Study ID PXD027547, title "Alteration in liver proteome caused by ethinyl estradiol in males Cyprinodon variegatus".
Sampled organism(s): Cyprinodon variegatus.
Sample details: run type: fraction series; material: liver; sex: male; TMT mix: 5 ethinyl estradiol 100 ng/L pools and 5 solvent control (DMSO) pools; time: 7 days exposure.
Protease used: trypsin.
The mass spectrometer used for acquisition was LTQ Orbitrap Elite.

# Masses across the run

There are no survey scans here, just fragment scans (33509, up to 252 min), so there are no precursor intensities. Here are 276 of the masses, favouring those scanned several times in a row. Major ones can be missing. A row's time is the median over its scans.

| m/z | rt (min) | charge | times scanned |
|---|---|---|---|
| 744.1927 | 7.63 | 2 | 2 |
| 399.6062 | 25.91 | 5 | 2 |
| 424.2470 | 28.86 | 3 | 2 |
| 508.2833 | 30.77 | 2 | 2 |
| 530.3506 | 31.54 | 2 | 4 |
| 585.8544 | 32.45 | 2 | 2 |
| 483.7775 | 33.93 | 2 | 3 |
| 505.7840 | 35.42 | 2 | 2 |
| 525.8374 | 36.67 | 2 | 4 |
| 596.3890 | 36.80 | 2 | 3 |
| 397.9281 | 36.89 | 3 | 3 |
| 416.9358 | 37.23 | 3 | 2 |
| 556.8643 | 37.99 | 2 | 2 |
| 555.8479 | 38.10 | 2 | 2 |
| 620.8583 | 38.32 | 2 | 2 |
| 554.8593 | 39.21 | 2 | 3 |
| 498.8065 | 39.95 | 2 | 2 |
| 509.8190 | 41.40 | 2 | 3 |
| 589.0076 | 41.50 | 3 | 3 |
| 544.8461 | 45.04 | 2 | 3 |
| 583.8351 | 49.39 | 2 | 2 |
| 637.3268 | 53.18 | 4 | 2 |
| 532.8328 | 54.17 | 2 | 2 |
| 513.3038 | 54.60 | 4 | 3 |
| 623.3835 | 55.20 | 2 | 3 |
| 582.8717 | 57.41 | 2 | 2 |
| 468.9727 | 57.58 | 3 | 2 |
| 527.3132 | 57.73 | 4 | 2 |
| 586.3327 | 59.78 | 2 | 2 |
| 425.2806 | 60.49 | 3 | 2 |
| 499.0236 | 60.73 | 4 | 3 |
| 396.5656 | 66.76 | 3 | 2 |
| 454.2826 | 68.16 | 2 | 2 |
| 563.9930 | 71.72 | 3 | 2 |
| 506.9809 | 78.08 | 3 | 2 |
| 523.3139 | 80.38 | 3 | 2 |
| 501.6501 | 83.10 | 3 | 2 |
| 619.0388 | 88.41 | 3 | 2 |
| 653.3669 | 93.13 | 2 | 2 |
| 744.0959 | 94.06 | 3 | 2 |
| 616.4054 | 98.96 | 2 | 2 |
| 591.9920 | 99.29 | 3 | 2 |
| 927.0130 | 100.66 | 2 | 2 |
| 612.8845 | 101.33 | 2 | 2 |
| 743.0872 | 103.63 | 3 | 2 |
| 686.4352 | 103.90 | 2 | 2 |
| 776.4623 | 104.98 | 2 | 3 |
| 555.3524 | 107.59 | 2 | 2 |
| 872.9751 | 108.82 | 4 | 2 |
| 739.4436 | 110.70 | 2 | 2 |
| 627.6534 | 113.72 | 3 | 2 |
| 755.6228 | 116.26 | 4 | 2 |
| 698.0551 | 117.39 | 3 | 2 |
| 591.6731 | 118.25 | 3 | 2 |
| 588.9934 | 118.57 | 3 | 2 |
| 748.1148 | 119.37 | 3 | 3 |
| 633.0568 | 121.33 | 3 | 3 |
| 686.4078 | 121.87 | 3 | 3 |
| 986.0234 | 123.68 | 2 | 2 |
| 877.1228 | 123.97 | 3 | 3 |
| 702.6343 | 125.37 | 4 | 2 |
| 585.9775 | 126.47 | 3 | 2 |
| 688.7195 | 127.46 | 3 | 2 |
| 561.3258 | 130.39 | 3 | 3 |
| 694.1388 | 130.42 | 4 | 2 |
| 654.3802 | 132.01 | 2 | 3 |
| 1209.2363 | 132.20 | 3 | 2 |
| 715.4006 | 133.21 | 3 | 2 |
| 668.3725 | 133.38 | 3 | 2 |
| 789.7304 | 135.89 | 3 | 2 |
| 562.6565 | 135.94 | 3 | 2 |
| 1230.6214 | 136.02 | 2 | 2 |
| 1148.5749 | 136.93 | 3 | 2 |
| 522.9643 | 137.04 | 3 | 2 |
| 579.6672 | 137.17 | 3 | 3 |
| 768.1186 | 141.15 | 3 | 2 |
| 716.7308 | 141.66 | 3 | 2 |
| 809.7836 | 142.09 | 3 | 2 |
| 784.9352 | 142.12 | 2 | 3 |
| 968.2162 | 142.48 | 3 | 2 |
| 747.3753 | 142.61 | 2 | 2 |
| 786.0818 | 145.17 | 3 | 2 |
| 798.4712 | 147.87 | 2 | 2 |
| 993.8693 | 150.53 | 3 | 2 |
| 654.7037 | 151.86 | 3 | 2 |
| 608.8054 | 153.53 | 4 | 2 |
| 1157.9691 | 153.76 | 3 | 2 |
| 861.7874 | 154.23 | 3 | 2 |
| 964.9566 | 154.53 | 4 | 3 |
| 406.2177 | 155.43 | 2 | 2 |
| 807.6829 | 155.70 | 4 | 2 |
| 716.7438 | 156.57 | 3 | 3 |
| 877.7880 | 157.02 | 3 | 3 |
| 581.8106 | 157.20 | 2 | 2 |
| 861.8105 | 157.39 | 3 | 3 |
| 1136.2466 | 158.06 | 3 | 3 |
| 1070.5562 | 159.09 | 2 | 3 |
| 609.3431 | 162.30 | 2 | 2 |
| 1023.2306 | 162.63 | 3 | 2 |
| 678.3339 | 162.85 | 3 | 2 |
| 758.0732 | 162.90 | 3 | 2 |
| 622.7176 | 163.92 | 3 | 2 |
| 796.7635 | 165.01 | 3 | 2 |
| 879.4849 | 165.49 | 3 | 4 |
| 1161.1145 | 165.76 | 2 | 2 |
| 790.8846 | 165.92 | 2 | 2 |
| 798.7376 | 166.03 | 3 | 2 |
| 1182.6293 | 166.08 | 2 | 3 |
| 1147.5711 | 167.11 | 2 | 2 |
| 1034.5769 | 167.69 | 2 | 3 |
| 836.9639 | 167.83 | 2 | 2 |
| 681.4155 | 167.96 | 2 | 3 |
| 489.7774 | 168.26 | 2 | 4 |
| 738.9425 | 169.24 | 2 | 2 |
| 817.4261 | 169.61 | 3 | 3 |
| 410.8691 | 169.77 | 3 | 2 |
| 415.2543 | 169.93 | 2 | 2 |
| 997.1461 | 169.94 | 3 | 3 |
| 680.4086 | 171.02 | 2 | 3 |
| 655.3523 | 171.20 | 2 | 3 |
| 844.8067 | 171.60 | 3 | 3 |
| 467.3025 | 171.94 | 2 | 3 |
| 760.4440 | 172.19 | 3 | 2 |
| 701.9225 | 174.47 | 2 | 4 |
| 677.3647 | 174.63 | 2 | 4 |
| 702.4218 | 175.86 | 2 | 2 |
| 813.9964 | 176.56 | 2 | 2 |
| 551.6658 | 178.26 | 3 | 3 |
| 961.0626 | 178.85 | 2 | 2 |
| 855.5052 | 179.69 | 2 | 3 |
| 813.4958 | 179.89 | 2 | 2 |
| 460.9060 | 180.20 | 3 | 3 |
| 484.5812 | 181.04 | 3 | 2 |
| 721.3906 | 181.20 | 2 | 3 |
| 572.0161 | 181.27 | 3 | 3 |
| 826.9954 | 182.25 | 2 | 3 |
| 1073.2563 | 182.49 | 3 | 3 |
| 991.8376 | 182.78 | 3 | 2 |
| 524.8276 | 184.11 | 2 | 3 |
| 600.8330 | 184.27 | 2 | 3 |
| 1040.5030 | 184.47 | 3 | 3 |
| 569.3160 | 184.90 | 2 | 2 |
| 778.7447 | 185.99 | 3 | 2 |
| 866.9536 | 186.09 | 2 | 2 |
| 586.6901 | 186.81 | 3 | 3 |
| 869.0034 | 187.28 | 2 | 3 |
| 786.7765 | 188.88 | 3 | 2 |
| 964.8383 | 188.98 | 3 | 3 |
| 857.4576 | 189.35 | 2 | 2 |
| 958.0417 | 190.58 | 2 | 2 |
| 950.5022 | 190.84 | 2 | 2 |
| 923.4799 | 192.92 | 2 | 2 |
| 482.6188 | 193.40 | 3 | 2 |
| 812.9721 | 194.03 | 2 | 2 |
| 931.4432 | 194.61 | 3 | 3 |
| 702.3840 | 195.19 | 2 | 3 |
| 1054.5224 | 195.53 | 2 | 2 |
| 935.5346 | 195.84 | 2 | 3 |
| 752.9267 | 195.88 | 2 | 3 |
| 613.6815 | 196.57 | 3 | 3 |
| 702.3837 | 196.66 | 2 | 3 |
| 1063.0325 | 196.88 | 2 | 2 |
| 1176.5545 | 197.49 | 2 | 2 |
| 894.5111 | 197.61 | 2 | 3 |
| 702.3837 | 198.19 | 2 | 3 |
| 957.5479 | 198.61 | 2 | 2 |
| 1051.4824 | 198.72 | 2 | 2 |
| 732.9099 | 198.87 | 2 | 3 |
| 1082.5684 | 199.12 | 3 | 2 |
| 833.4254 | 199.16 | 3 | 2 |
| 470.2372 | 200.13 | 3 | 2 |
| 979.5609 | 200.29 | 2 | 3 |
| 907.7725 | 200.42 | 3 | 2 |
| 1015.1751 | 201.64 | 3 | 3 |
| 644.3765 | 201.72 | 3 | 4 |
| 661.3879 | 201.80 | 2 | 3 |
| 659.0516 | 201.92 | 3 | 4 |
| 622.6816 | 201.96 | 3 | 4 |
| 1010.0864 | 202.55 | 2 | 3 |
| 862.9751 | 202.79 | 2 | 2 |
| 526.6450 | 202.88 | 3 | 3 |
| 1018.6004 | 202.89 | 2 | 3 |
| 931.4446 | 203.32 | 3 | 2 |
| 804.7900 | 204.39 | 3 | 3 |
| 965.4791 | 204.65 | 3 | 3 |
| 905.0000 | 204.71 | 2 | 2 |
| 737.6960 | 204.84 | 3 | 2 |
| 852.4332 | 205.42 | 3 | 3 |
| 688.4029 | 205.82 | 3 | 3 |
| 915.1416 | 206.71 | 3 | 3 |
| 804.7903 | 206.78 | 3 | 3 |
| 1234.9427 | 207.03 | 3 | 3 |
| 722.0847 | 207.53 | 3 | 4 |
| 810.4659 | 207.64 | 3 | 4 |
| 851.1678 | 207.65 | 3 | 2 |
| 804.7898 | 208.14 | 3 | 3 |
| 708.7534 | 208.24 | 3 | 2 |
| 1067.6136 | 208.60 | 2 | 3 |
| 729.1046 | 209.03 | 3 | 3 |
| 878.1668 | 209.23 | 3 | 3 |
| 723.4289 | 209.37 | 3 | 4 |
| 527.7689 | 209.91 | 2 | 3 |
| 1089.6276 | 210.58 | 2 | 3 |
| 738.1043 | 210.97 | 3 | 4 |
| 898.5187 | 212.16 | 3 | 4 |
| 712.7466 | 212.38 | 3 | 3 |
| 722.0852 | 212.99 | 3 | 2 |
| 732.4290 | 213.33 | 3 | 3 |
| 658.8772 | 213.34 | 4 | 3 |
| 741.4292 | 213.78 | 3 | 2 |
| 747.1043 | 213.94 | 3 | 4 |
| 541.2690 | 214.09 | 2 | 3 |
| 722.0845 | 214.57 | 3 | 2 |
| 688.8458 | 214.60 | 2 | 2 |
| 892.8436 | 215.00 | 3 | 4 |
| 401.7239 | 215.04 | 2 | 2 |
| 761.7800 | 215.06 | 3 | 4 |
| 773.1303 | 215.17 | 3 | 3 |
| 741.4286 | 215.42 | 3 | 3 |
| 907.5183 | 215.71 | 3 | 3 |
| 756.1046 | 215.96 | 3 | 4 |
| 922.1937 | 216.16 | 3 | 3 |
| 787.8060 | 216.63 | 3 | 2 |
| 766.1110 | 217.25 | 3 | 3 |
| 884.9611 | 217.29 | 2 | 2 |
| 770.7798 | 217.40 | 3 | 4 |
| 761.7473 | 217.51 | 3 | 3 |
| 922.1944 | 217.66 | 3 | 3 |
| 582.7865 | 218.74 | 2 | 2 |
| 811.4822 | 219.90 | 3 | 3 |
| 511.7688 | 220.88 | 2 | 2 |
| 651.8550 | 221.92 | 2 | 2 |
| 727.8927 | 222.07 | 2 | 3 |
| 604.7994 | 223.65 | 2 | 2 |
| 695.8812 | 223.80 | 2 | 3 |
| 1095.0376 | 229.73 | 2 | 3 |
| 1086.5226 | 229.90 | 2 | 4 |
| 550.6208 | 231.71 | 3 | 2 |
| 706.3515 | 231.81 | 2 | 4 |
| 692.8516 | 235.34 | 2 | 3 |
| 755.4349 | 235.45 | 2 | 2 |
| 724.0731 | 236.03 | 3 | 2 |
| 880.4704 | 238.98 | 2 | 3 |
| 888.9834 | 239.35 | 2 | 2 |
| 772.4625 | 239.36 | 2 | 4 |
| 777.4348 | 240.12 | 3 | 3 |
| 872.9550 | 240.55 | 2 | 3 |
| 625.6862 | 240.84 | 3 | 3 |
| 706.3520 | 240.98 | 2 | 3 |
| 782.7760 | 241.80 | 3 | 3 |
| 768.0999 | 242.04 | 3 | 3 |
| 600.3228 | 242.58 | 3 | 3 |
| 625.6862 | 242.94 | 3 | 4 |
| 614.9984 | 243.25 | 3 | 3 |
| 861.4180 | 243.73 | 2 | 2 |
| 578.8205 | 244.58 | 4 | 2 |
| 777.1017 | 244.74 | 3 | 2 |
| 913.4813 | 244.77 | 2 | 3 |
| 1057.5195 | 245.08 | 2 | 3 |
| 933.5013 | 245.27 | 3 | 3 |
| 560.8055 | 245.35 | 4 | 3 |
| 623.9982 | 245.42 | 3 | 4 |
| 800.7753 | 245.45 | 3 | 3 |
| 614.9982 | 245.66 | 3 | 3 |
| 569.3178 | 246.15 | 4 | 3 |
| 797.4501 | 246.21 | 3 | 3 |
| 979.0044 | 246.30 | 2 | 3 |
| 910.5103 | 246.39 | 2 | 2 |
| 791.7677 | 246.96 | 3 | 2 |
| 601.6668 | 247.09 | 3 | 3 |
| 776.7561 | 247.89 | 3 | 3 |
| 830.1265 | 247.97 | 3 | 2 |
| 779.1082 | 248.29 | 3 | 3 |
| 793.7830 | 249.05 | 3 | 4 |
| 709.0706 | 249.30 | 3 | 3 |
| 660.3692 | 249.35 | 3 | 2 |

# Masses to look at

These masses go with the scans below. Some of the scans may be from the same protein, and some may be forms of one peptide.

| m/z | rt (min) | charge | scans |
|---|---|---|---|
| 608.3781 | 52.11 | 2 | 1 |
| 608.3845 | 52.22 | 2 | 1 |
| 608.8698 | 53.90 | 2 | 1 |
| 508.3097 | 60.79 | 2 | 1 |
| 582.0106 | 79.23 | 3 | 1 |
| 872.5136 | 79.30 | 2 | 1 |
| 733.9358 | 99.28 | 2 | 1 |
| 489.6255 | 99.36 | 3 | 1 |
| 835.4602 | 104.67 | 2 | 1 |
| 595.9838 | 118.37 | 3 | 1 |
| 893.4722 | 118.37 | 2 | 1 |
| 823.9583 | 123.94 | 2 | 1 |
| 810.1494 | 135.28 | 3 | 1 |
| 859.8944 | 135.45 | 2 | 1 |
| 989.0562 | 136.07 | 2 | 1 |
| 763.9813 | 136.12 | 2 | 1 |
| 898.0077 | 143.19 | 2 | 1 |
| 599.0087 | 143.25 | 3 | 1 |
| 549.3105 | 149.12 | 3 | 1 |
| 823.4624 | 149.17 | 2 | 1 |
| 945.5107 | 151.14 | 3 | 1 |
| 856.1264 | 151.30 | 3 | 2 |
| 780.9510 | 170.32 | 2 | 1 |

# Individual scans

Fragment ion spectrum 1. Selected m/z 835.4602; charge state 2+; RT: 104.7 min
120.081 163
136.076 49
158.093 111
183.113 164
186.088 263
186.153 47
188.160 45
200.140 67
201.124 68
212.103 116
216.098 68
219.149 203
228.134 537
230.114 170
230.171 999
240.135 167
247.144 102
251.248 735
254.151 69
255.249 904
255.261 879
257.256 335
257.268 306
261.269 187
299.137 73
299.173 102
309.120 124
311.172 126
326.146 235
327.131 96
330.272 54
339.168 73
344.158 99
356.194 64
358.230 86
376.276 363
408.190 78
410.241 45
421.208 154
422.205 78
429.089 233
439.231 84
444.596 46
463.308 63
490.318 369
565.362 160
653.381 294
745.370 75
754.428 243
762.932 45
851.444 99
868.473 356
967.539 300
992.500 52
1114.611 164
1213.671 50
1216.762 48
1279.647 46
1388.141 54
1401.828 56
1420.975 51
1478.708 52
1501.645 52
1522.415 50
Sequence: LNAGTVFVNTYNK(tmt)
Assignment confidence: 99%
Alternatives: none found
Source protein: Cytosolic 10-formyltetrahydrofolate dehydrogenase-like (A0A3Q2CQS0)
Explained peaks: y1 = 376.276; y2 = 490.318; y3 = 653.381; y4 = 754.428; y5 = 868.473; y6 = 967.539; y7 = 1114.611; y8 = 1213.671; b2 = 228.134; b3 = 299.173; b4 = 356.194; y5-NH3 = 851.444; b4-NH3 = 339.168; b5-H2O = 439.231; a2 = 200.140; internal AGT-H2O = 212.103; internal AGT = 230.114; internal NAGT = 344.158; imm(F) = 120.081; imm(Y) = 136.076; cleaved tag = 230.171

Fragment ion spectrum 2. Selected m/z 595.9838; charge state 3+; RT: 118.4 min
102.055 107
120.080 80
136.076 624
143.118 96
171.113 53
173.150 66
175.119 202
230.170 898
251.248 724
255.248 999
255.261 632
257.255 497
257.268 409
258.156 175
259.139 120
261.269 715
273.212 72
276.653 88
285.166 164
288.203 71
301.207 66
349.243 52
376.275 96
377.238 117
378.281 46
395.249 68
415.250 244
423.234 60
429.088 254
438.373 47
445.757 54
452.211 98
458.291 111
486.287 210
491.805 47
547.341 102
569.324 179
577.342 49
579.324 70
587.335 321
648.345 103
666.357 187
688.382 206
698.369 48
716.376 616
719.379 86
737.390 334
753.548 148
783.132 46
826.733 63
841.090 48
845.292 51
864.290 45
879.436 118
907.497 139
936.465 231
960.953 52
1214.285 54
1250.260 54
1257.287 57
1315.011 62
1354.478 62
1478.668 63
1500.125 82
Sequence: (tmt)-ANATEYGLASGVFTR
Assignment confidence: 99%
Alternatives: none found
Source protein: Cytosolic 10-formyltetrahydrofolate dehydrogenase-like (A0A3Q2CQS0)
Explained peaks: y1 = 175.119; y3 = 423.234; y5 = 579.324; y6 = 666.357; y7 = 737.390; y9 = 907.497; b1 = 301.207; b2 = 415.250; b3 = 486.287; b4 = 587.335; b5 = 716.376; b6 = 879.436; b7 = 936.465; y2-H2O = 258.156; y2-NH3 = 259.139; y6-H2O = 648.345; y7-H2O = 719.379; b4-H2O = 569.324; b5-H2O = 698.369; a1 = 273.212; a3 = 458.291; a5 = 688.382; imm(E) = 102.055; imm(F) = 120.080; imm(Y) = 136.076; cleaved tag = 230.170

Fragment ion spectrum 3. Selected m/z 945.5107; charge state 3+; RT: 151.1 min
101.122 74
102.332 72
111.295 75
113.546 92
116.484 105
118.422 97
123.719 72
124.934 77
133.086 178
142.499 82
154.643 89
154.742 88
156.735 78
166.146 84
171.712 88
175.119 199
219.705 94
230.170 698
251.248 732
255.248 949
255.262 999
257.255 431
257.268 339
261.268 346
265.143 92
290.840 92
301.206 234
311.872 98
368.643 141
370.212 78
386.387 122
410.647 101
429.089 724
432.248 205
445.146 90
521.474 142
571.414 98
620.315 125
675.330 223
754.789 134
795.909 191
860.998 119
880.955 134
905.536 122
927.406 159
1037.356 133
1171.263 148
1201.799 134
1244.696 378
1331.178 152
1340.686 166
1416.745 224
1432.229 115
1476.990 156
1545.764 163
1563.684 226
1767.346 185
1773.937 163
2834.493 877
Sequence: (tmt)-AMQDAEVSK(tmt)GDIGEVLLVGGMTR
Assignment confidence: 90%
Alternatives: none found
Source protein: Stress-70 protein, mitochondrial (A0A3Q2G7D8)
Explained peaks: y1 = 175.119; y6 = 620.315; y12 = 1244.696; y14 = 1416.745; b1 = 301.206; b2 = 432.248; b4 = 675.330; b11^2+ = 795.909; b13^2+ = 880.955; precursor = 2834.493; cleaved tag = 230.170

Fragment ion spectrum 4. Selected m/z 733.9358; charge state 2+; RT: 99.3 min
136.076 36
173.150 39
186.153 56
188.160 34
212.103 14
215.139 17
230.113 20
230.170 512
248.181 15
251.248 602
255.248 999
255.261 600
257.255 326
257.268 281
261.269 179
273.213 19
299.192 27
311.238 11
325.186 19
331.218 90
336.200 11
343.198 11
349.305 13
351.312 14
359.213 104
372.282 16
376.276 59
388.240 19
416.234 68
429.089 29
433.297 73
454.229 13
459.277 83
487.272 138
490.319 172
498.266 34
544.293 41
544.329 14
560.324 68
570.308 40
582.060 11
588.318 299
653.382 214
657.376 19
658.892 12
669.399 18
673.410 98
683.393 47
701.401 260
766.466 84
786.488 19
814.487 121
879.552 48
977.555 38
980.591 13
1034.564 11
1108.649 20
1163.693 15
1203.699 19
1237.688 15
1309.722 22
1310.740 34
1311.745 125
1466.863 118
Sequence: (tmt)-EGATLIYGGK(tmt)
Assignment confidence: 99%
Alternatives: none found
Source protein: Cytosolic 10-formyltetrahydrofolate dehydrogenase-like (A0A3Q2CQS0)
Explained peaks: y1 = 376.276; y2 = 433.297; y3 = 490.319; y4 = 653.382; y5 = 766.466; y6 = 879.552; y7 = 980.591; y9 = 1108.649; b1 = 359.213; b2 = 416.234; b3 = 487.272; b4 = 588.318; b5 = 701.401; b6 = 814.487; b7 = 977.555; b8 = 1034.564; b4-H2O = 570.308; b5-H2O = 683.393; a1 = 331.218; a2 = 388.240; a3 = 459.277; a4 = 560.324; a5 = 673.410; a6 = 786.488; precursor = 1466.863; internal GAT-H2O = 212.103; internal GAT = 230.113; internal GATL = 343.198; imm(Y) = 136.076; cleaved tag = 230.170

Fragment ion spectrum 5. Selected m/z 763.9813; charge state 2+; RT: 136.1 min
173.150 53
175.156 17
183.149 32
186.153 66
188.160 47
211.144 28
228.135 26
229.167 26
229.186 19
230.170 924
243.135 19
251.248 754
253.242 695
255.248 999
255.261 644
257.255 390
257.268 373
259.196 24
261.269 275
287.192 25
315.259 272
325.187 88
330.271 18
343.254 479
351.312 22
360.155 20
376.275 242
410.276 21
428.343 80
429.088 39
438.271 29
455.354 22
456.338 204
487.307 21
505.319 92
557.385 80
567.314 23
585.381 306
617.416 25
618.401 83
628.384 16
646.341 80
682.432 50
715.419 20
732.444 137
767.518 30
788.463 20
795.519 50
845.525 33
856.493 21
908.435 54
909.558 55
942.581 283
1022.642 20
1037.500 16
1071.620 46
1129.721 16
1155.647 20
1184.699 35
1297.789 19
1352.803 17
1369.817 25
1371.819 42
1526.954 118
Sequence: (tmt)-LIEPLNLEK(tmt)
Assignment confidence: 99%
Alternatives: none found
Source protein: Gamma-soluble NSF attachment protein (A0A3Q2CBV1)
Explained peaks: y1 = 376.275; y2 = 505.319; y3 = 618.401; y4 = 732.444; y5 = 845.525; y6 = 942.581; y7 = 1071.620; y8 = 1184.699; b1 = 343.254; b2 = 456.338; b3 = 585.381; b4 = 682.432; b5 = 795.519; b6 = 909.558; b7 = 1022.642; y2-H2O = 487.307; y4-NH3 = 715.419; a1 = 315.259; a2 = 428.343; a3 = 557.385; a5 = 767.518; precursor = 1526.954; internal PLN = 325.187; internal PLNL = 438.271; internal PLNLE = 567.314; cleaved tag = 230.170

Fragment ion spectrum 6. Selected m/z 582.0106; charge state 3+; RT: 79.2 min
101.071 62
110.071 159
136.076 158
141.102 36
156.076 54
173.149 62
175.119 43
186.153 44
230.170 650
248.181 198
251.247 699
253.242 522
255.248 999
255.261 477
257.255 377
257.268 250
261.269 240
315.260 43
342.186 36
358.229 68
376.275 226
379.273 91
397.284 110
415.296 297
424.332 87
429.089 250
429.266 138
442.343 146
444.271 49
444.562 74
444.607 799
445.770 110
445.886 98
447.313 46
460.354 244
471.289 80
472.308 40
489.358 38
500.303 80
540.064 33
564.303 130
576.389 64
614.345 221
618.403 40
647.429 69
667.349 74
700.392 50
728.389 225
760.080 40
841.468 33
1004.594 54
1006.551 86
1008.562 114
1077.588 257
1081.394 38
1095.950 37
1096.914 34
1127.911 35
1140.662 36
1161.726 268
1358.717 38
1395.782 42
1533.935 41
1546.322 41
Sequence: (tmt)-QAANNLQQASLK(tmt)
Assignment confidence: 90%
Alternatives: none found
Source protein: Stress-70 protein, mitochondrial (A0A3Q2G7D8)
Explained peaks: y1 = 376.275; y2 = 489.358; y3 = 576.389; y4 = 647.429; b1 = 358.229; b2 = 429.266; b3 = 500.303; b4 = 614.345; b5 = 728.389; b6 = 841.468; a3 = 472.308; a5 = 700.392; imm(Q) = 101.071; cleaved tag = 230.170

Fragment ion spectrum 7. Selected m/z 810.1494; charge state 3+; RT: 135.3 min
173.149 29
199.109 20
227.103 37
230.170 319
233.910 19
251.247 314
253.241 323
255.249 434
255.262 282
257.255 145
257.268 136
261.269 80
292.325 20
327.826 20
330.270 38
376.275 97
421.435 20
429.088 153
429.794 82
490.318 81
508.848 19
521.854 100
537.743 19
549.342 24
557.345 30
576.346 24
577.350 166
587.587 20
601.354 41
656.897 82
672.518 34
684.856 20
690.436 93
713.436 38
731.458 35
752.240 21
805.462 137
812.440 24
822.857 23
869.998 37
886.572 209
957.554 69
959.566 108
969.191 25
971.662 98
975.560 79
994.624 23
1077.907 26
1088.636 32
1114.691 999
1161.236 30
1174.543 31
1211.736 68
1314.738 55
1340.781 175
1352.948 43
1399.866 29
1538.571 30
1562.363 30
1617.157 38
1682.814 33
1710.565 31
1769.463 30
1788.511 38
Sequence: (tmt)-LK(tmt)GEIDPELGIDLSNK(tmt)
Assignment confidence: 99%
Alternatives: none found
Source protein: Platelet-activating factor acetylhydrolase (A0A3Q2FCP2)
Explained peaks: y1 = 376.275; y2 = 490.318; y3 = 577.350; y4 = 690.436; y5 = 805.462; y7 = 975.560; y8 = 1088.636; y10 = 1314.738; b4 = 886.572; b6 = 1114.691; b7 = 1211.736; b8 = 1340.781; b12^2+ = 869.998; y7-H2O = 957.554; b6-NH3^2+ = 549.342; a2 = 672.518; cleaved tag = 230.170

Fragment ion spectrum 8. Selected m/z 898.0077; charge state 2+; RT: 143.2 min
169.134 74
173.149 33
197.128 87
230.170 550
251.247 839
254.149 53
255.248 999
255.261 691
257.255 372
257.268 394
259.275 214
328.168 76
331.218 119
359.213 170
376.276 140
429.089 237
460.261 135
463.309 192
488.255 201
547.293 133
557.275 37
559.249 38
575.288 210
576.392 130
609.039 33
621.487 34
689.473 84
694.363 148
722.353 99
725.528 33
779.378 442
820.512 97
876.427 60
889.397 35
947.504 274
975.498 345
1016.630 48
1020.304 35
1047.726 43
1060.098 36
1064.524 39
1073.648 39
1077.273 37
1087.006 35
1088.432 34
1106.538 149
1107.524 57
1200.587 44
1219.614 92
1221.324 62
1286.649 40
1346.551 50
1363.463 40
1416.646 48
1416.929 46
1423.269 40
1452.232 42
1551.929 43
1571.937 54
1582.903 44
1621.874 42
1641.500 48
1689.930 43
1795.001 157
Sequence: (tmt)-EESFGPVMIISK(tmt)
Assignment confidence: 99%
Alternatives: none found
Source protein: Cytosolic 10-formyltetrahydrofolate dehydrogenase-like (A0A3Q2CQS0)
Explained peaks: y1 = 376.276; y2 = 463.309; y3 = 576.392; y4 = 689.473; y5 = 820.512; y7 = 1016.630; y8 = 1073.648; b1 = 359.213; b2 = 488.255; b3 = 575.288; b4 = 722.353; b5 = 779.378; b6 = 876.427; b7 = 975.498; b8 = 1106.538; b9 = 1219.614; b3-H2O = 557.275; a1 = 331.218; a2 = 460.261; a3 = 547.293; a4 = 694.363; a7 = 947.504; precursor = 1795.001; internal GPV = 254.149; internal PVM = 328.168; cleaved tag = 230.170

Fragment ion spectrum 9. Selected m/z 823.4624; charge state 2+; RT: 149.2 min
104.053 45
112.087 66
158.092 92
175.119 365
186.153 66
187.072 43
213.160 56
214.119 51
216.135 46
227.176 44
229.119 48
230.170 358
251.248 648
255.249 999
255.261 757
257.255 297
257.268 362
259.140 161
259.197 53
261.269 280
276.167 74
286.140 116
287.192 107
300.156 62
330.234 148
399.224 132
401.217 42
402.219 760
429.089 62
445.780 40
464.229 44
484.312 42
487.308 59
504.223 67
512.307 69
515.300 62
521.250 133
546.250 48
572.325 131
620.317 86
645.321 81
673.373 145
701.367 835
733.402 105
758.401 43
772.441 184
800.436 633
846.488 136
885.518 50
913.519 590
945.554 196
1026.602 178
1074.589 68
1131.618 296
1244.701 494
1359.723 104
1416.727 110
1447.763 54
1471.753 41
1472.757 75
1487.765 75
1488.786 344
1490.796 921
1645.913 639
Against scan 3, this peptide measures about 1188.60 Da lighter. Shared peaks include scan 3's y1, y6 and y12.
Sequence: (tmt)-GDIGEVLLVGGMTR
Assignment confidence: 99%
Alternatives: none found
Source protein: Stress-70 protein, mitochondrial (A0A3Q2G7D8)
Explained peaks: y1 = 175.119; y2 = 276.167; y4 = 464.229; y5 = 521.250; y6 = 620.317; y7 = 733.402; y8 = 846.488; y9 = 945.554; y10 = 1074.589; y11 = 1131.618; y12 = 1244.701; y13 = 1359.723; b1 = 287.192; b2 = 402.219; b3 = 515.300; b4 = 572.325; b5 = 701.367; b6 = 800.436; b7 = 913.519; b8 = 1026.602; y1-NH3 = 158.092; y2-NH3 = 259.140; y5-NH3 = 504.223; a1 = 259.197; a3 = 487.308; a5 = 673.373; a6 = 772.441; a7 = 885.518; precursor = 1645.913; internal GE = 187.072; internal VL = 213.160; internal VGG = 214.119; internal LL = 227.176; internal DI = 229.119; internal DIG = 286.140; internal IGE = 300.156; internal IGEV = 399.224; imm(M) = 104.053; imm(R-NH3) = 112.087; cleaved tag = 230.170

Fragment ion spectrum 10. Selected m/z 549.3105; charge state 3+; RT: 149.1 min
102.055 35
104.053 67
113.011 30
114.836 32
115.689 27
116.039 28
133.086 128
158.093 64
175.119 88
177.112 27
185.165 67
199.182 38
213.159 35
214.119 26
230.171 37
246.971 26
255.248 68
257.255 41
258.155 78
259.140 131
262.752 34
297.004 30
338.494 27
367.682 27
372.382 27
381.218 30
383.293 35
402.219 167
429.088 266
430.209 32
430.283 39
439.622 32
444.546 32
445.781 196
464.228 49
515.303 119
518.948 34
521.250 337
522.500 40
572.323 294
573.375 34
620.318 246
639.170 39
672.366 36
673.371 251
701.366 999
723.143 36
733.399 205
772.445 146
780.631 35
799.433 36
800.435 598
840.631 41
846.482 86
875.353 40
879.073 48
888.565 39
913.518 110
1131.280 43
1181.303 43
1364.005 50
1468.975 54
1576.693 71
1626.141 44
Same neutral mass as scan 9, at another charge and at about the same time. Shared peaks include scan 9's b6, b7, y1, y4, y5, y6, y7 and y8.
Sequence: (tmt)-GDIGEVLLVGGMTR
Assignment confidence: 99%
Alternatives: none found
Source protein: Stress-70 protein, mitochondrial (A0A3Q2G7D8)
Explained peaks: y1 = 175.119; y4 = 464.228; y5 = 521.250; y6 = 620.318; y7 = 733.399; y8 = 846.482; b2 = 402.219; b3 = 515.303; b4 = 572.323; b5 = 701.366; b6 = 800.435; b7 = 913.518; y1-NH3 = 158.093; y2-H2O = 258.155; y2-NH3 = 259.140; a5 = 673.371; a6 = 772.445; internal VL-CO = 185.165; internal VL = 213.159; internal VGG = 214.119; imm(E) = 102.055; imm(M) = 104.053; cleaved tag = 230.171

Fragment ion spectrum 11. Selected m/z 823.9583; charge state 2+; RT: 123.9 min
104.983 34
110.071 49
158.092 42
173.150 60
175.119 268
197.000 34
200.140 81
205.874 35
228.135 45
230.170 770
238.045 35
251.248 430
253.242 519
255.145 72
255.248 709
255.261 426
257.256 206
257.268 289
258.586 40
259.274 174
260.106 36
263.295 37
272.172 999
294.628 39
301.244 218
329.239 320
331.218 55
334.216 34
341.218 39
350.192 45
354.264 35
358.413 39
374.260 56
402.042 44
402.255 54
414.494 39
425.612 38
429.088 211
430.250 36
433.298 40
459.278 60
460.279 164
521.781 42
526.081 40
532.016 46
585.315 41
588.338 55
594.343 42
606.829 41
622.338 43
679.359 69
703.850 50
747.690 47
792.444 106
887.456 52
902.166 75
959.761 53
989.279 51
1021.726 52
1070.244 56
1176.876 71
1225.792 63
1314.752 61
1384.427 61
Sequence: (tmt)-TAGYGINILGADPR
Assignment confidence: 99%
Alternatives: none found
Source protein: Complement component C9 (A0A3Q2C6D0)
Explained peaks: y1 = 175.119; y2 = 272.172; b1 = 331.218; b2 = 402.255; b3 = 459.278; b4 = 622.338; b5 = 679.359; b6 = 792.444; y1-NH3 = 158.092; y2-NH3 = 255.145; a2 = 374.260; a4 = 594.343; internal INI = 341.218; cleaved tag = 230.170

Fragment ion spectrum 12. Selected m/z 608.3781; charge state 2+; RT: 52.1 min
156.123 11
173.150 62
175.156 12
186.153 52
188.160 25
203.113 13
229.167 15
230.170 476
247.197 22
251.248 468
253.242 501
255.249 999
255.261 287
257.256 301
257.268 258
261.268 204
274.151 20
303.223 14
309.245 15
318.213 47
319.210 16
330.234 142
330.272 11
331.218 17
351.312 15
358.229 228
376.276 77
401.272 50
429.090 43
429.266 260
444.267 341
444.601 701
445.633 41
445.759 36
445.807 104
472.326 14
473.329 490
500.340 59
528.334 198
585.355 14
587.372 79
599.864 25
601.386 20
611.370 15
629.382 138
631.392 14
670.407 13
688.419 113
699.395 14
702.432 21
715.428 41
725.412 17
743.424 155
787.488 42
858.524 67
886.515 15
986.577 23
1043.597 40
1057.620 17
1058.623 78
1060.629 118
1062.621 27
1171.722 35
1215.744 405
Sequence: (tmt)-QAVTNPK(tmt)
Assignment confidence: 99%
Alternatives: none found
Source protein: Stress-70 protein, mitochondrial (A0A3Q2G7D8)
Explained peaks: y1 = 376.276; y2 = 473.329; y3 = 587.372; y4 = 688.419; y5 = 787.488; y6 = 858.524; b1 = 358.229; b2 = 429.266; b3 = 528.334; b4 = 629.382; b5 = 743.424; y4-H2O = 670.407; b4-H2O = 611.370; b5-H2O = 725.412; a1 = 330.234; a2 = 401.272; a3 = 500.340; a4 = 601.386; a5 = 715.428; precursor-NH3^2+ = 599.864; precursor = 1215.744; cleaved tag = 230.170

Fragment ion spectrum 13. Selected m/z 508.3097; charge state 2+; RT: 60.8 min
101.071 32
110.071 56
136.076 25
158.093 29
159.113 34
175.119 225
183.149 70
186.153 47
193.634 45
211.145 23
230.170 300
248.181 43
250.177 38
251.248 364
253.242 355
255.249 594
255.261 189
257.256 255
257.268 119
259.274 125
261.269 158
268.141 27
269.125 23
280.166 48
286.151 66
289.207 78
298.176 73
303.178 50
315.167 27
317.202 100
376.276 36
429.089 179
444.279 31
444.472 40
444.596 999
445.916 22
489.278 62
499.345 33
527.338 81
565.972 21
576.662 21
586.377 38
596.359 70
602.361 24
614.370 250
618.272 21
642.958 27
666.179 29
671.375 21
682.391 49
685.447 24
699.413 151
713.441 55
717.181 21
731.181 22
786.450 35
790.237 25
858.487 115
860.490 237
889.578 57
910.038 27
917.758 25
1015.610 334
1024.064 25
Sequence: (tmt)-SPISVQR
Assignment confidence: 99%
Alternatives: none found
Source protein: Ig-like domain-containing protein (A0A3Q2CDU6)
Explained peaks: y1 = 175.119; y2 = 303.178; y4 = 489.278; y5 = 602.361; y6 = 699.413; b1 = 317.202; b3 = 527.338; b4 = 614.370; b5 = 713.441; y1-NH3 = 158.093; y2-NH3 = 286.151; y6-NH3 = 682.391; b4-H2O = 596.359; a1 = 289.207; a3 = 499.345; a4 = 586.377; a5 = 685.447; precursor = 1015.610; imm(Q) = 101.071; cleaved tag = 230.170

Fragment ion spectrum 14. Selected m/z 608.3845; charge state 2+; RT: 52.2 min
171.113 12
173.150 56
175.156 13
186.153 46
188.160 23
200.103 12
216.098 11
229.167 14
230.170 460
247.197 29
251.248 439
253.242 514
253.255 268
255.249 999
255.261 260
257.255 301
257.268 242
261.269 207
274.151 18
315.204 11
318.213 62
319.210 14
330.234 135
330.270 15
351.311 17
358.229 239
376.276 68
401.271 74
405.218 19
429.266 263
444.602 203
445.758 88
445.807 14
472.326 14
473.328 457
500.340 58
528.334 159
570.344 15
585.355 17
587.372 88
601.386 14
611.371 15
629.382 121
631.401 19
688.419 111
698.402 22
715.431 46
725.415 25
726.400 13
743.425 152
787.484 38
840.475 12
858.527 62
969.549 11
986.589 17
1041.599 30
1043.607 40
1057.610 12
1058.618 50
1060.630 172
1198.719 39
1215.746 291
The same precursor as scan 12 and at about the same time. Shared peaks include scan 12's b4, b5, y1, y2, y3, y4, y5 and y6.
Sequence: (tmt)-QAVTNPK(tmt)
Assignment confidence: 90%
Alternatives: none found
Source protein: Stress-70 protein, mitochondrial (A0A3Q2G7D8)
Explained peaks: y1 = 376.276; y2 = 473.328; y3 = 587.372; y4 = 688.419; y5 = 787.484; y6 = 858.527; b1 = 358.229; b2 = 429.266; b3 = 528.334; b4 = 629.382; b5 = 743.425; b6 = 840.475; y3-NH3 = 570.344; b4-H2O = 611.371; b5-H2O = 725.415; b5-NH3 = 726.400; a1 = 330.234; a2 = 401.271; a3 = 500.340; a4 = 601.386; a5 = 715.431; precursor = 1215.746; cleaved tag = 230.170

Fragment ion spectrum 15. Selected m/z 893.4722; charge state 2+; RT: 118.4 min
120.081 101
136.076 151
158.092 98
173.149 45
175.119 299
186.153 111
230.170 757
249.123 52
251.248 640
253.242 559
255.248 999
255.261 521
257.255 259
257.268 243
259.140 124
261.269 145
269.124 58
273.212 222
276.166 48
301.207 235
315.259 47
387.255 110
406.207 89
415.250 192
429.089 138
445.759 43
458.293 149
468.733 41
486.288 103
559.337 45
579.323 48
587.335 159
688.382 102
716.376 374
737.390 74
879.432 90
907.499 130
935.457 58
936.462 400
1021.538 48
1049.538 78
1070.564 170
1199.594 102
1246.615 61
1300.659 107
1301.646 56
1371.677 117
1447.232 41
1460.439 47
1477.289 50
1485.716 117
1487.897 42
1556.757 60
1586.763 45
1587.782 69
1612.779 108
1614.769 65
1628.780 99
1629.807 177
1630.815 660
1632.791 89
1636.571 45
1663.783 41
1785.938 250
The same neutral mass as scan 2, at another charge and at about the same time. Shared peaks include scan 2's b4, b5, b6, b7, y1, y5, y7 and y9.
Sequence: (tmt)-ANATEYGLASGVFTR
Assignment confidence: 99%
Alternatives: none found
Source protein: Cytosolic 10-formyltetrahydrofolate dehydrogenase-like (A0A3Q2CQS0)
Explained peaks: y1 = 175.119; y2 = 276.166; y5 = 579.323; y7 = 737.390; y9 = 907.499; y10 = 1070.564; y11 = 1199.594; y12 = 1300.659; y13 = 1371.677; y14 = 1485.716; b1 = 301.207; b2 = 415.250; b3 = 486.288; b4 = 587.335; b5 = 716.376; b6 = 879.432; b7 = 936.462; b8 = 1049.538; y1-NH3 = 158.092; y2-NH3 = 259.140; y3-NH3 = 406.207; b11-H2O = 1246.615; a1 = 273.212; a2 = 387.255; a3 = 458.293; a4 = 559.337; a5 = 688.382; precursor = 1785.938; imm(F) = 120.081; imm(Y) = 136.076; cleaved tag = 230.170

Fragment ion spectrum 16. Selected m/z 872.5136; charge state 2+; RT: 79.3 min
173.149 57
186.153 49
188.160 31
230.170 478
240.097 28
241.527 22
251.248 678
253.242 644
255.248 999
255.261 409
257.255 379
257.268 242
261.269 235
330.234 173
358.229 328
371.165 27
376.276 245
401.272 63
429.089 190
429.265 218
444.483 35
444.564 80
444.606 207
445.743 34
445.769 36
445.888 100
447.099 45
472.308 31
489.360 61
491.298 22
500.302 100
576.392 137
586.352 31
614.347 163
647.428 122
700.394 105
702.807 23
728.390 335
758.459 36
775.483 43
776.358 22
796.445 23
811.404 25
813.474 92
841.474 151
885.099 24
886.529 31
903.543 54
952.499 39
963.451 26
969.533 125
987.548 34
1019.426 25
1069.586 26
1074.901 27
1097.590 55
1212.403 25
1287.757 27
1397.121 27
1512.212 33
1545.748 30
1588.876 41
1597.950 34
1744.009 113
The same neutral mass as scan 6, at another charge and at about the same time. Shared peaks include that scan's b3, b4, b5, b6, y1, y2, y3 and y4.
Sequence: (tmt)-QAANNLQQASLK(tmt)
Assignment confidence: 99%
Alternatives: none found
Source protein: Stress-70 protein, mitochondrial (A0A3Q2G7D8)
Explained peaks: y1 = 376.276; y2 = 489.360; y3 = 576.392; y4 = 647.428; y5 = 775.483; y6 = 903.543; b1 = 358.229; b2 = 429.265; b3 = 500.302; b4 = 614.347; b5 = 728.390; b6 = 841.474; b7 = 969.533; b8 = 1097.590; y5-NH3 = 758.459; b7-NH3 = 952.499; a1 = 330.234; a2 = 401.272; a3 = 472.308; a4 = 586.352; a5 = 700.394; a6 = 813.474; precursor = 1744.009; internal AANN = 371.165; cleaved tag = 230.170

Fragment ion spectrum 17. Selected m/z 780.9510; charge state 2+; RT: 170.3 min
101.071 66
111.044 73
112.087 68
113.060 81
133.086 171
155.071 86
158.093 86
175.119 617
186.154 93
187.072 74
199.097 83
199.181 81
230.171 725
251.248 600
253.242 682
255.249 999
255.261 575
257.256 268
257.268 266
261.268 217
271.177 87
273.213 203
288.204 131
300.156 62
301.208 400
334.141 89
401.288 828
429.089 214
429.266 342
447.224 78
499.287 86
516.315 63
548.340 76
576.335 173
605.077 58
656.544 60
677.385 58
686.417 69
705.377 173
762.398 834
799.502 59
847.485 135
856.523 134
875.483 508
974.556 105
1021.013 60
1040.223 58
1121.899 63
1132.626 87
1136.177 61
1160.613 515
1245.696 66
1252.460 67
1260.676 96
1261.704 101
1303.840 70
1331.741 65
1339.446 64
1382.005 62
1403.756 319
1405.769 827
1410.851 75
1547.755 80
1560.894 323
Sequence: (tmt)-AQFEGIVADLIR
Assignment confidence: 99%
Alternatives: none found
Source protein: Stress-70 protein, mitochondrial (A0A3Q2G7D8)
Explained peaks: y1 = 175.119; y2 = 288.204; y3 = 401.288; y4 = 516.315; y6 = 686.417; y7 = 799.502; y8 = 856.523; y10 = 1132.626; b1 = 301.208; b2 = 429.266; b3 = 576.335; b4 = 705.377; b5 = 762.398; b6 = 875.483; b7 = 974.556; b9 = 1160.613; y1-NH3 = 158.093; y2-NH3 = 271.177; y4-NH3 = 499.287; a1 = 273.213; a3 = 548.340; a4 = 677.385; a6 = 847.485; precursor = 1560.894; internal EG = 187.072; internal EGI = 300.156; internal FEG = 334.141; internal FEGI = 447.224; imm(Q) = 101.071; imm(R-NH3) = 112.087; cleaved tag = 230.171

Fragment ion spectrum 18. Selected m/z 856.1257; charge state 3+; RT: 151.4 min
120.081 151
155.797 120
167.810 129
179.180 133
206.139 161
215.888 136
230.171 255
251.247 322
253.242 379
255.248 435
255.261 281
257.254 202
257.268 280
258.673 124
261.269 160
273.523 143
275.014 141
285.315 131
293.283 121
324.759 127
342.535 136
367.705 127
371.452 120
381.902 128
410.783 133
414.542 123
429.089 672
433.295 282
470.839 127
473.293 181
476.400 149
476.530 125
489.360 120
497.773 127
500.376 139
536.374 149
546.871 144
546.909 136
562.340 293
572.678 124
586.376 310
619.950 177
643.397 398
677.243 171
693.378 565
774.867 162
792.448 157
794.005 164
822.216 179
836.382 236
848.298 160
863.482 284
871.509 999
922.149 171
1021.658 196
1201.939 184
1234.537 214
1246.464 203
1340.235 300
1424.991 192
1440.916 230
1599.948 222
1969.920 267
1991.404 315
Sequence: (tmt)-GSVIGIDLGTTNSC(cam)VAVMEGK(tmt)
Assignment confidence: 90%
Alternatives: none found
Source protein: Stress-70 protein, mitochondrial (A0A3Q2G7D8)
Explained peaks: y2 = 433.295; y3 = 562.340; y4 = 693.378; y5 = 792.448; y6 = 863.482; b3 = 473.293; b4 = 586.376; b5 = 643.397; b7 = 871.509; cleaved tag = 230.171

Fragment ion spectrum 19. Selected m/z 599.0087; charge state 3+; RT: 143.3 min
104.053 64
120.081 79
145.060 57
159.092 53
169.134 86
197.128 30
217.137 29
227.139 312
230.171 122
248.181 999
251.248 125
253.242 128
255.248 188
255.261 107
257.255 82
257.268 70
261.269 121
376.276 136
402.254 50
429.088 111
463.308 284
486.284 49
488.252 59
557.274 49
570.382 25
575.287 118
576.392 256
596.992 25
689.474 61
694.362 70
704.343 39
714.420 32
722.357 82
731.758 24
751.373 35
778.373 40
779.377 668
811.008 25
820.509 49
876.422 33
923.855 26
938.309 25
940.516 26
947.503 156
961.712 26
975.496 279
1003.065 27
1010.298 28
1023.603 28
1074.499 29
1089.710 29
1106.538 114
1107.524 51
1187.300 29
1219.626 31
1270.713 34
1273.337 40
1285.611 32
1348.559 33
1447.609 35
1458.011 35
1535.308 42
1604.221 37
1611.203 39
The same neutral mass as scan 8, at another charge and at about the same time. The peaks in common include that scan's b7, b8, b9, y1, y2, y3, y4 and y5.
Sequence: (tmt)-EESFGPVMIISK(tmt)
Assignment confidence: 99%
Alternatives: none found
Source protein: Cytosolic 10-formyltetrahydrofolate dehydrogenase-like (A0A3Q2CQS0)
Explained peaks: y1 = 376.276; y2 = 463.308; y3 = 576.392; y4 = 689.474; y5 = 820.509; b2 = 488.252; b3 = 575.287; b4 = 722.357; b5 = 779.377; b6 = 876.422; b7 = 975.496; b8 = 1106.538; b9 = 1219.626; y5-NH3^2+ = 402.254; b3-H2O = 557.274; b4-H2O = 704.343; a4 = 694.362; a7 = 947.503; imm(M) = 104.053; imm(F) = 120.081; cleaved tag = 230.171

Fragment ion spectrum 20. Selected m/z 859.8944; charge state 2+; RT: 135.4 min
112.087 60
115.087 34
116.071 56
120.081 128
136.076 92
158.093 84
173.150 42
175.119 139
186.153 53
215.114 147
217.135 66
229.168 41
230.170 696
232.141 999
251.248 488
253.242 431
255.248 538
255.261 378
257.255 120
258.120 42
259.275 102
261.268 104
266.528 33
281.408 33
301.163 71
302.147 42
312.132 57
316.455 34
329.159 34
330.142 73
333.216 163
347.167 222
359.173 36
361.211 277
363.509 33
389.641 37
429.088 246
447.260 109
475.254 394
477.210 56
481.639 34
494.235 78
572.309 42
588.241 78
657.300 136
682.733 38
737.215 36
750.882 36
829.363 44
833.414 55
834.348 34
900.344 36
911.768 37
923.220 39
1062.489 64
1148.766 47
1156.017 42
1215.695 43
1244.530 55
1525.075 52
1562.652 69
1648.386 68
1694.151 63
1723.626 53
Sequence: (tmt)-MNPFNNDYFN(deam)GR
Assignment confidence: 99%
Alternatives: none found
Source protein: Complement component C9 (A0A3Q2C6D0)
Explained peaks: y1 = 175.119; y2 = 232.141; y3 = 347.167; y4 = 494.235; y5 = 657.300; y10 = 1244.530; b1 = 361.211; b2 = 475.254; b3 = 572.309; b5 = 833.414; b7 = 1062.489; y1-NH3 = 158.093; y2-NH3 = 215.114; y3-H2O = 329.159; y3-NH3 = 330.142; y4-NH3 = 477.210; a1 = 333.216; a2 = 447.260; internal NPF = 359.173; internal PFNND = 588.241; imm(R-NH3) = 112.087; imm(F) = 120.081; imm(Y) = 136.076; cleaved tag = 230.170

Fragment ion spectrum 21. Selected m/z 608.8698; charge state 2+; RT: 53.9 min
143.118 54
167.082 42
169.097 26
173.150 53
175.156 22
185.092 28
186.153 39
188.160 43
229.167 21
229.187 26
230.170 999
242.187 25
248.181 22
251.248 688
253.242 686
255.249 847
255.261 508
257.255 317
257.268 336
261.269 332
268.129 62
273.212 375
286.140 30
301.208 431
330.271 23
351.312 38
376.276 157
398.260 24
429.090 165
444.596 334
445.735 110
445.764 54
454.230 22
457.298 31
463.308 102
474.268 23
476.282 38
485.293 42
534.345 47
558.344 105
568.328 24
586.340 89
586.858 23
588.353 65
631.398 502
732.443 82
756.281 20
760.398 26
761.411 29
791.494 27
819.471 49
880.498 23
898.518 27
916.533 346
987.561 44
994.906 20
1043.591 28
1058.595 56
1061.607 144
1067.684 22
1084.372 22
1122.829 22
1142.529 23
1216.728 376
Sequence: (tmt)-APSTPASK(tmt)
Assignment confidence: 99%
Alternatives: none found
Source protein: Nucleophosmin 1a (A0A3Q2GFJ3)
Explained peaks: y1 = 376.276; y2 = 463.308; y3 = 534.345; y4 = 631.398; y5 = 732.443; y6 = 819.471; y7 = 916.533; b1 = 301.208; b2 = 398.260; b3 = 485.293; b4 = 586.340; y7-H2O = 898.518; b4-H2O = 568.328; a1 = 273.212; a3 = 457.298; a4 = 558.344; precursor = 1216.728; internal PST-H2O = 268.129; internal PST = 286.140; internal PSTPA = 454.230; cleaved tag = 230.170

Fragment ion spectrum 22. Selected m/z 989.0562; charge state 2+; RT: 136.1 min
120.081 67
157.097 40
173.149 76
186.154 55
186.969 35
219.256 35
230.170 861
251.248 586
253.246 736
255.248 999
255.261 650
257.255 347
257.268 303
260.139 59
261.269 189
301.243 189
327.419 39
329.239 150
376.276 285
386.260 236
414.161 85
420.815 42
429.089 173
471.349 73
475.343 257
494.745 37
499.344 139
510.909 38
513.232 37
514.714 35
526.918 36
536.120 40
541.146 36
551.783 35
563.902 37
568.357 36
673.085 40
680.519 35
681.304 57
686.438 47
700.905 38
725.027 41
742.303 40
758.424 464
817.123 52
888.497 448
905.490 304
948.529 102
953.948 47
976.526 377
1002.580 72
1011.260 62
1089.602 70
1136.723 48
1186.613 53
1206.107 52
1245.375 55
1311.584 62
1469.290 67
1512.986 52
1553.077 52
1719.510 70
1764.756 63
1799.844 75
Sequence: (tmt)-VGISGDFALPSGGDVK(tmt)
Assignment confidence: 99%
Alternatives: none found
Source protein: Complement component C9 (A0A3Q2C6D0)
Explained peaks: y1 = 376.276; y2 = 475.343; y7 = 888.497; b1 = 329.239; b2 = 386.260; b3 = 499.344; b6 = 758.424; b7 = 905.490; b8 = 976.526; b9 = 1089.602; b4-H2O = 568.357; a1 = 301.243; a3 = 471.349; a8 = 948.529; internal PSGGD = 414.161; internal PSGGDV = 513.232; imm(F) = 120.081; cleaved tag = 230.170

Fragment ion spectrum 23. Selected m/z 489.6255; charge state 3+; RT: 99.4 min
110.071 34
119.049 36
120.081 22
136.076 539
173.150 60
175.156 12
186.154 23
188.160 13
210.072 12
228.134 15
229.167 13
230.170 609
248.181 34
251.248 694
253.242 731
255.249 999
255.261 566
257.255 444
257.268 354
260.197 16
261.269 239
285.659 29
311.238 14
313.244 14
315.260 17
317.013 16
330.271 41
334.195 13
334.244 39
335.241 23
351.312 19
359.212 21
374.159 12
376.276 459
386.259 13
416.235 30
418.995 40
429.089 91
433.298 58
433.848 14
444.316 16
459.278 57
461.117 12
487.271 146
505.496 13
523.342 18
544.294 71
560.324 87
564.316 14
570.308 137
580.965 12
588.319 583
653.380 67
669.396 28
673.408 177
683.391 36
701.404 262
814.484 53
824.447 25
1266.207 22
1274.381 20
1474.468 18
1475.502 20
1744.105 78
The same neutral mass as scan 4, at another charge and at about the same time. The peaks in common include that scan's b2, b3, b4, b5, b6, y1, y2 and y4.
Sequence: (tmt)-EGATLIYGGK(tmt)
Assignment confidence: 99%
Alternatives: none found
Source protein: Cytosolic 10-formyltetrahydrofolate dehydrogenase-like (A0A3Q2CQS0)
Explained peaks: y1 = 376.276; y2 = 433.298; y4 = 653.380; b1 = 359.212; b2 = 416.235; b3 = 487.271; b4 = 588.319; b5 = 701.404; b6 = 814.484; b4-H2O = 570.308; b5-H2O = 683.391; a3 = 459.278; a4 = 560.324; a5 = 673.408; imm(Y) = 136.076; cleaved tag = 230.170

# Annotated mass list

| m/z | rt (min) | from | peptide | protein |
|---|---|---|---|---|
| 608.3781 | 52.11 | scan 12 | (tmt)-QAVTNPK(tmt) | Stress-70 protein, mitochondrial (A0A3Q2G7D8) |
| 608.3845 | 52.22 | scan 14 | (tmt)-QAVTNPK(tmt) | Stress-70 protein, mitochondrial (A0A3Q2G7D8) |
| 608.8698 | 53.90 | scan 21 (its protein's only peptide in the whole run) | (tmt)-APSTPASK(tmt) | Nucleophosmin 1a (A0A3Q2GFJ3) (rests on one peptide) |
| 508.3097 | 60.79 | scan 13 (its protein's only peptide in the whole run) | (tmt)-SPISVQR | Ig-like domain-containing protein (A0A3Q2CDU6) (rests on one peptide) |
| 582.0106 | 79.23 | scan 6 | (tmt)-QAANNLQQASLK(tmt) | Stress-70 protein, mitochondrial (A0A3Q2G7D8) |
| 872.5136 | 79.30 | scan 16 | (tmt)-QAANNLQQASLK(tmt) | Stress-70 protein, mitochondrial (A0A3Q2G7D8) |
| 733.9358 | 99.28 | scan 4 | (tmt)-EGATLIYGGK(tmt) | Cytosolic 10-formyltetrahydrofolate dehydrogenase-like (A0A3Q2CQS0) |
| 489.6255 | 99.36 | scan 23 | (tmt)-EGATLIYGGK(tmt) | Cytosolic 10-formyltetrahydrofolate dehydrogenase-like (A0A3Q2CQS0) |
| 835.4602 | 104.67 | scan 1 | LNAGTVFVNTYNK(tmt) | Cytosolic 10-formyltetrahydrofolate dehydrogenase-like (A0A3Q2CQS0) |
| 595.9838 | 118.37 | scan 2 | (tmt)-ANATEYGLASGVFTR | Cytosolic 10-formyltetrahydrofolate dehydrogenase-like (A0A3Q2CQS0) |
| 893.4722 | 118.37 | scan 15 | (tmt)-ANATEYGLASGVFTR | Cytosolic 10-formyltetrahydrofolate dehydrogenase-like (A0A3Q2CQS0) |
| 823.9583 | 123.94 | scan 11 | (tmt)-TAGYGINILGADPR | Complement component C9 (A0A3Q2C6D0) |
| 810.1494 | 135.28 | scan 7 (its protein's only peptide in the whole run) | (tmt)-LK(tmt)GEIDPELGIDLSNK(tmt) | Platelet-activating factor acetylhydrolase (A0A3Q2FCP2) (rests on one peptide) |
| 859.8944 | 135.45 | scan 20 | (tmt)-MNPFNNDYFN(deam)GR | Complement component C9 (A0A3Q2C6D0) |
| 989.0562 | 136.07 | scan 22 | (tmt)-VGISGDFALPSGGDVK(tmt) | Complement component C9 (A0A3Q2C6D0) |
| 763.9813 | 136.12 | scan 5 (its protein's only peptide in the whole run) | (tmt)-LIEPLNLEK(tmt) | Gamma-soluble NSF attachment protein (A0A3Q2CBV1) (rests on one peptide) |
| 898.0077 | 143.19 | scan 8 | (tmt)-EESFGPVMIISK(tmt) | Cytosolic 10-formyltetrahydrofolate dehydrogenase-like (A0A3Q2CQS0) |
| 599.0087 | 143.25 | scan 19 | (tmt)-EESFGPVMIISK(tmt) | Cytosolic 10-formyltetrahydrofolate dehydrogenase-like (A0A3Q2CQS0) |
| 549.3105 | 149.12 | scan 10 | (tmt)-GDIGEVLLVGGMTR | Stress-70 protein, mitochondrial (A0A3Q2G7D8) |
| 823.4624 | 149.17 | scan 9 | (tmt)-GDIGEVLLVGGMTR | Stress-70 protein, mitochondrial (A0A3Q2G7D8) |
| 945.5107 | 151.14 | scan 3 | (tmt)-AMQDAEVSK(tmt)GDIGEVLLVGGMTR | Stress-70 protein, mitochondrial (A0A3Q2G7D8) |
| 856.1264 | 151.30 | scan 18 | (tmt)-GSVIGIDLGTTNSC(cam)VAVMEGK(tmt) | Stress-70 protein, mitochondrial (A0A3Q2G7D8) |
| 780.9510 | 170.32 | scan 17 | (tmt)-AQFEGIVADLIR | Stress-70 protein, mitochondrial (A0A3Q2G7D8) |

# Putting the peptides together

- Scans 1, 2, 4, 8, 15, 19 and 23: 4 peptides of Cytosolic 10-formyltetrahydrofolate dehydrogenase-like (A0A3Q2CQS0). These scans cover residues 35-44, 70-81, 94-108 and 120-132 of its 169 residues.
- Scans 3, 6, 9, 10, 12, 14, 16, 17 and 18: 6 peptides of Stress-70 protein, mitochondrial (A0A3Q2G7D8). These scans cover residues 52-72, 107-113, 348-359, 368-390 and 634-645 of its 687 residues.
- Scans 11, 20 and 22: 3 peptides of Complement component C9 (A0A3Q2C6D0). These scans cover residues 152-177 and 369-384 of its 590 residues.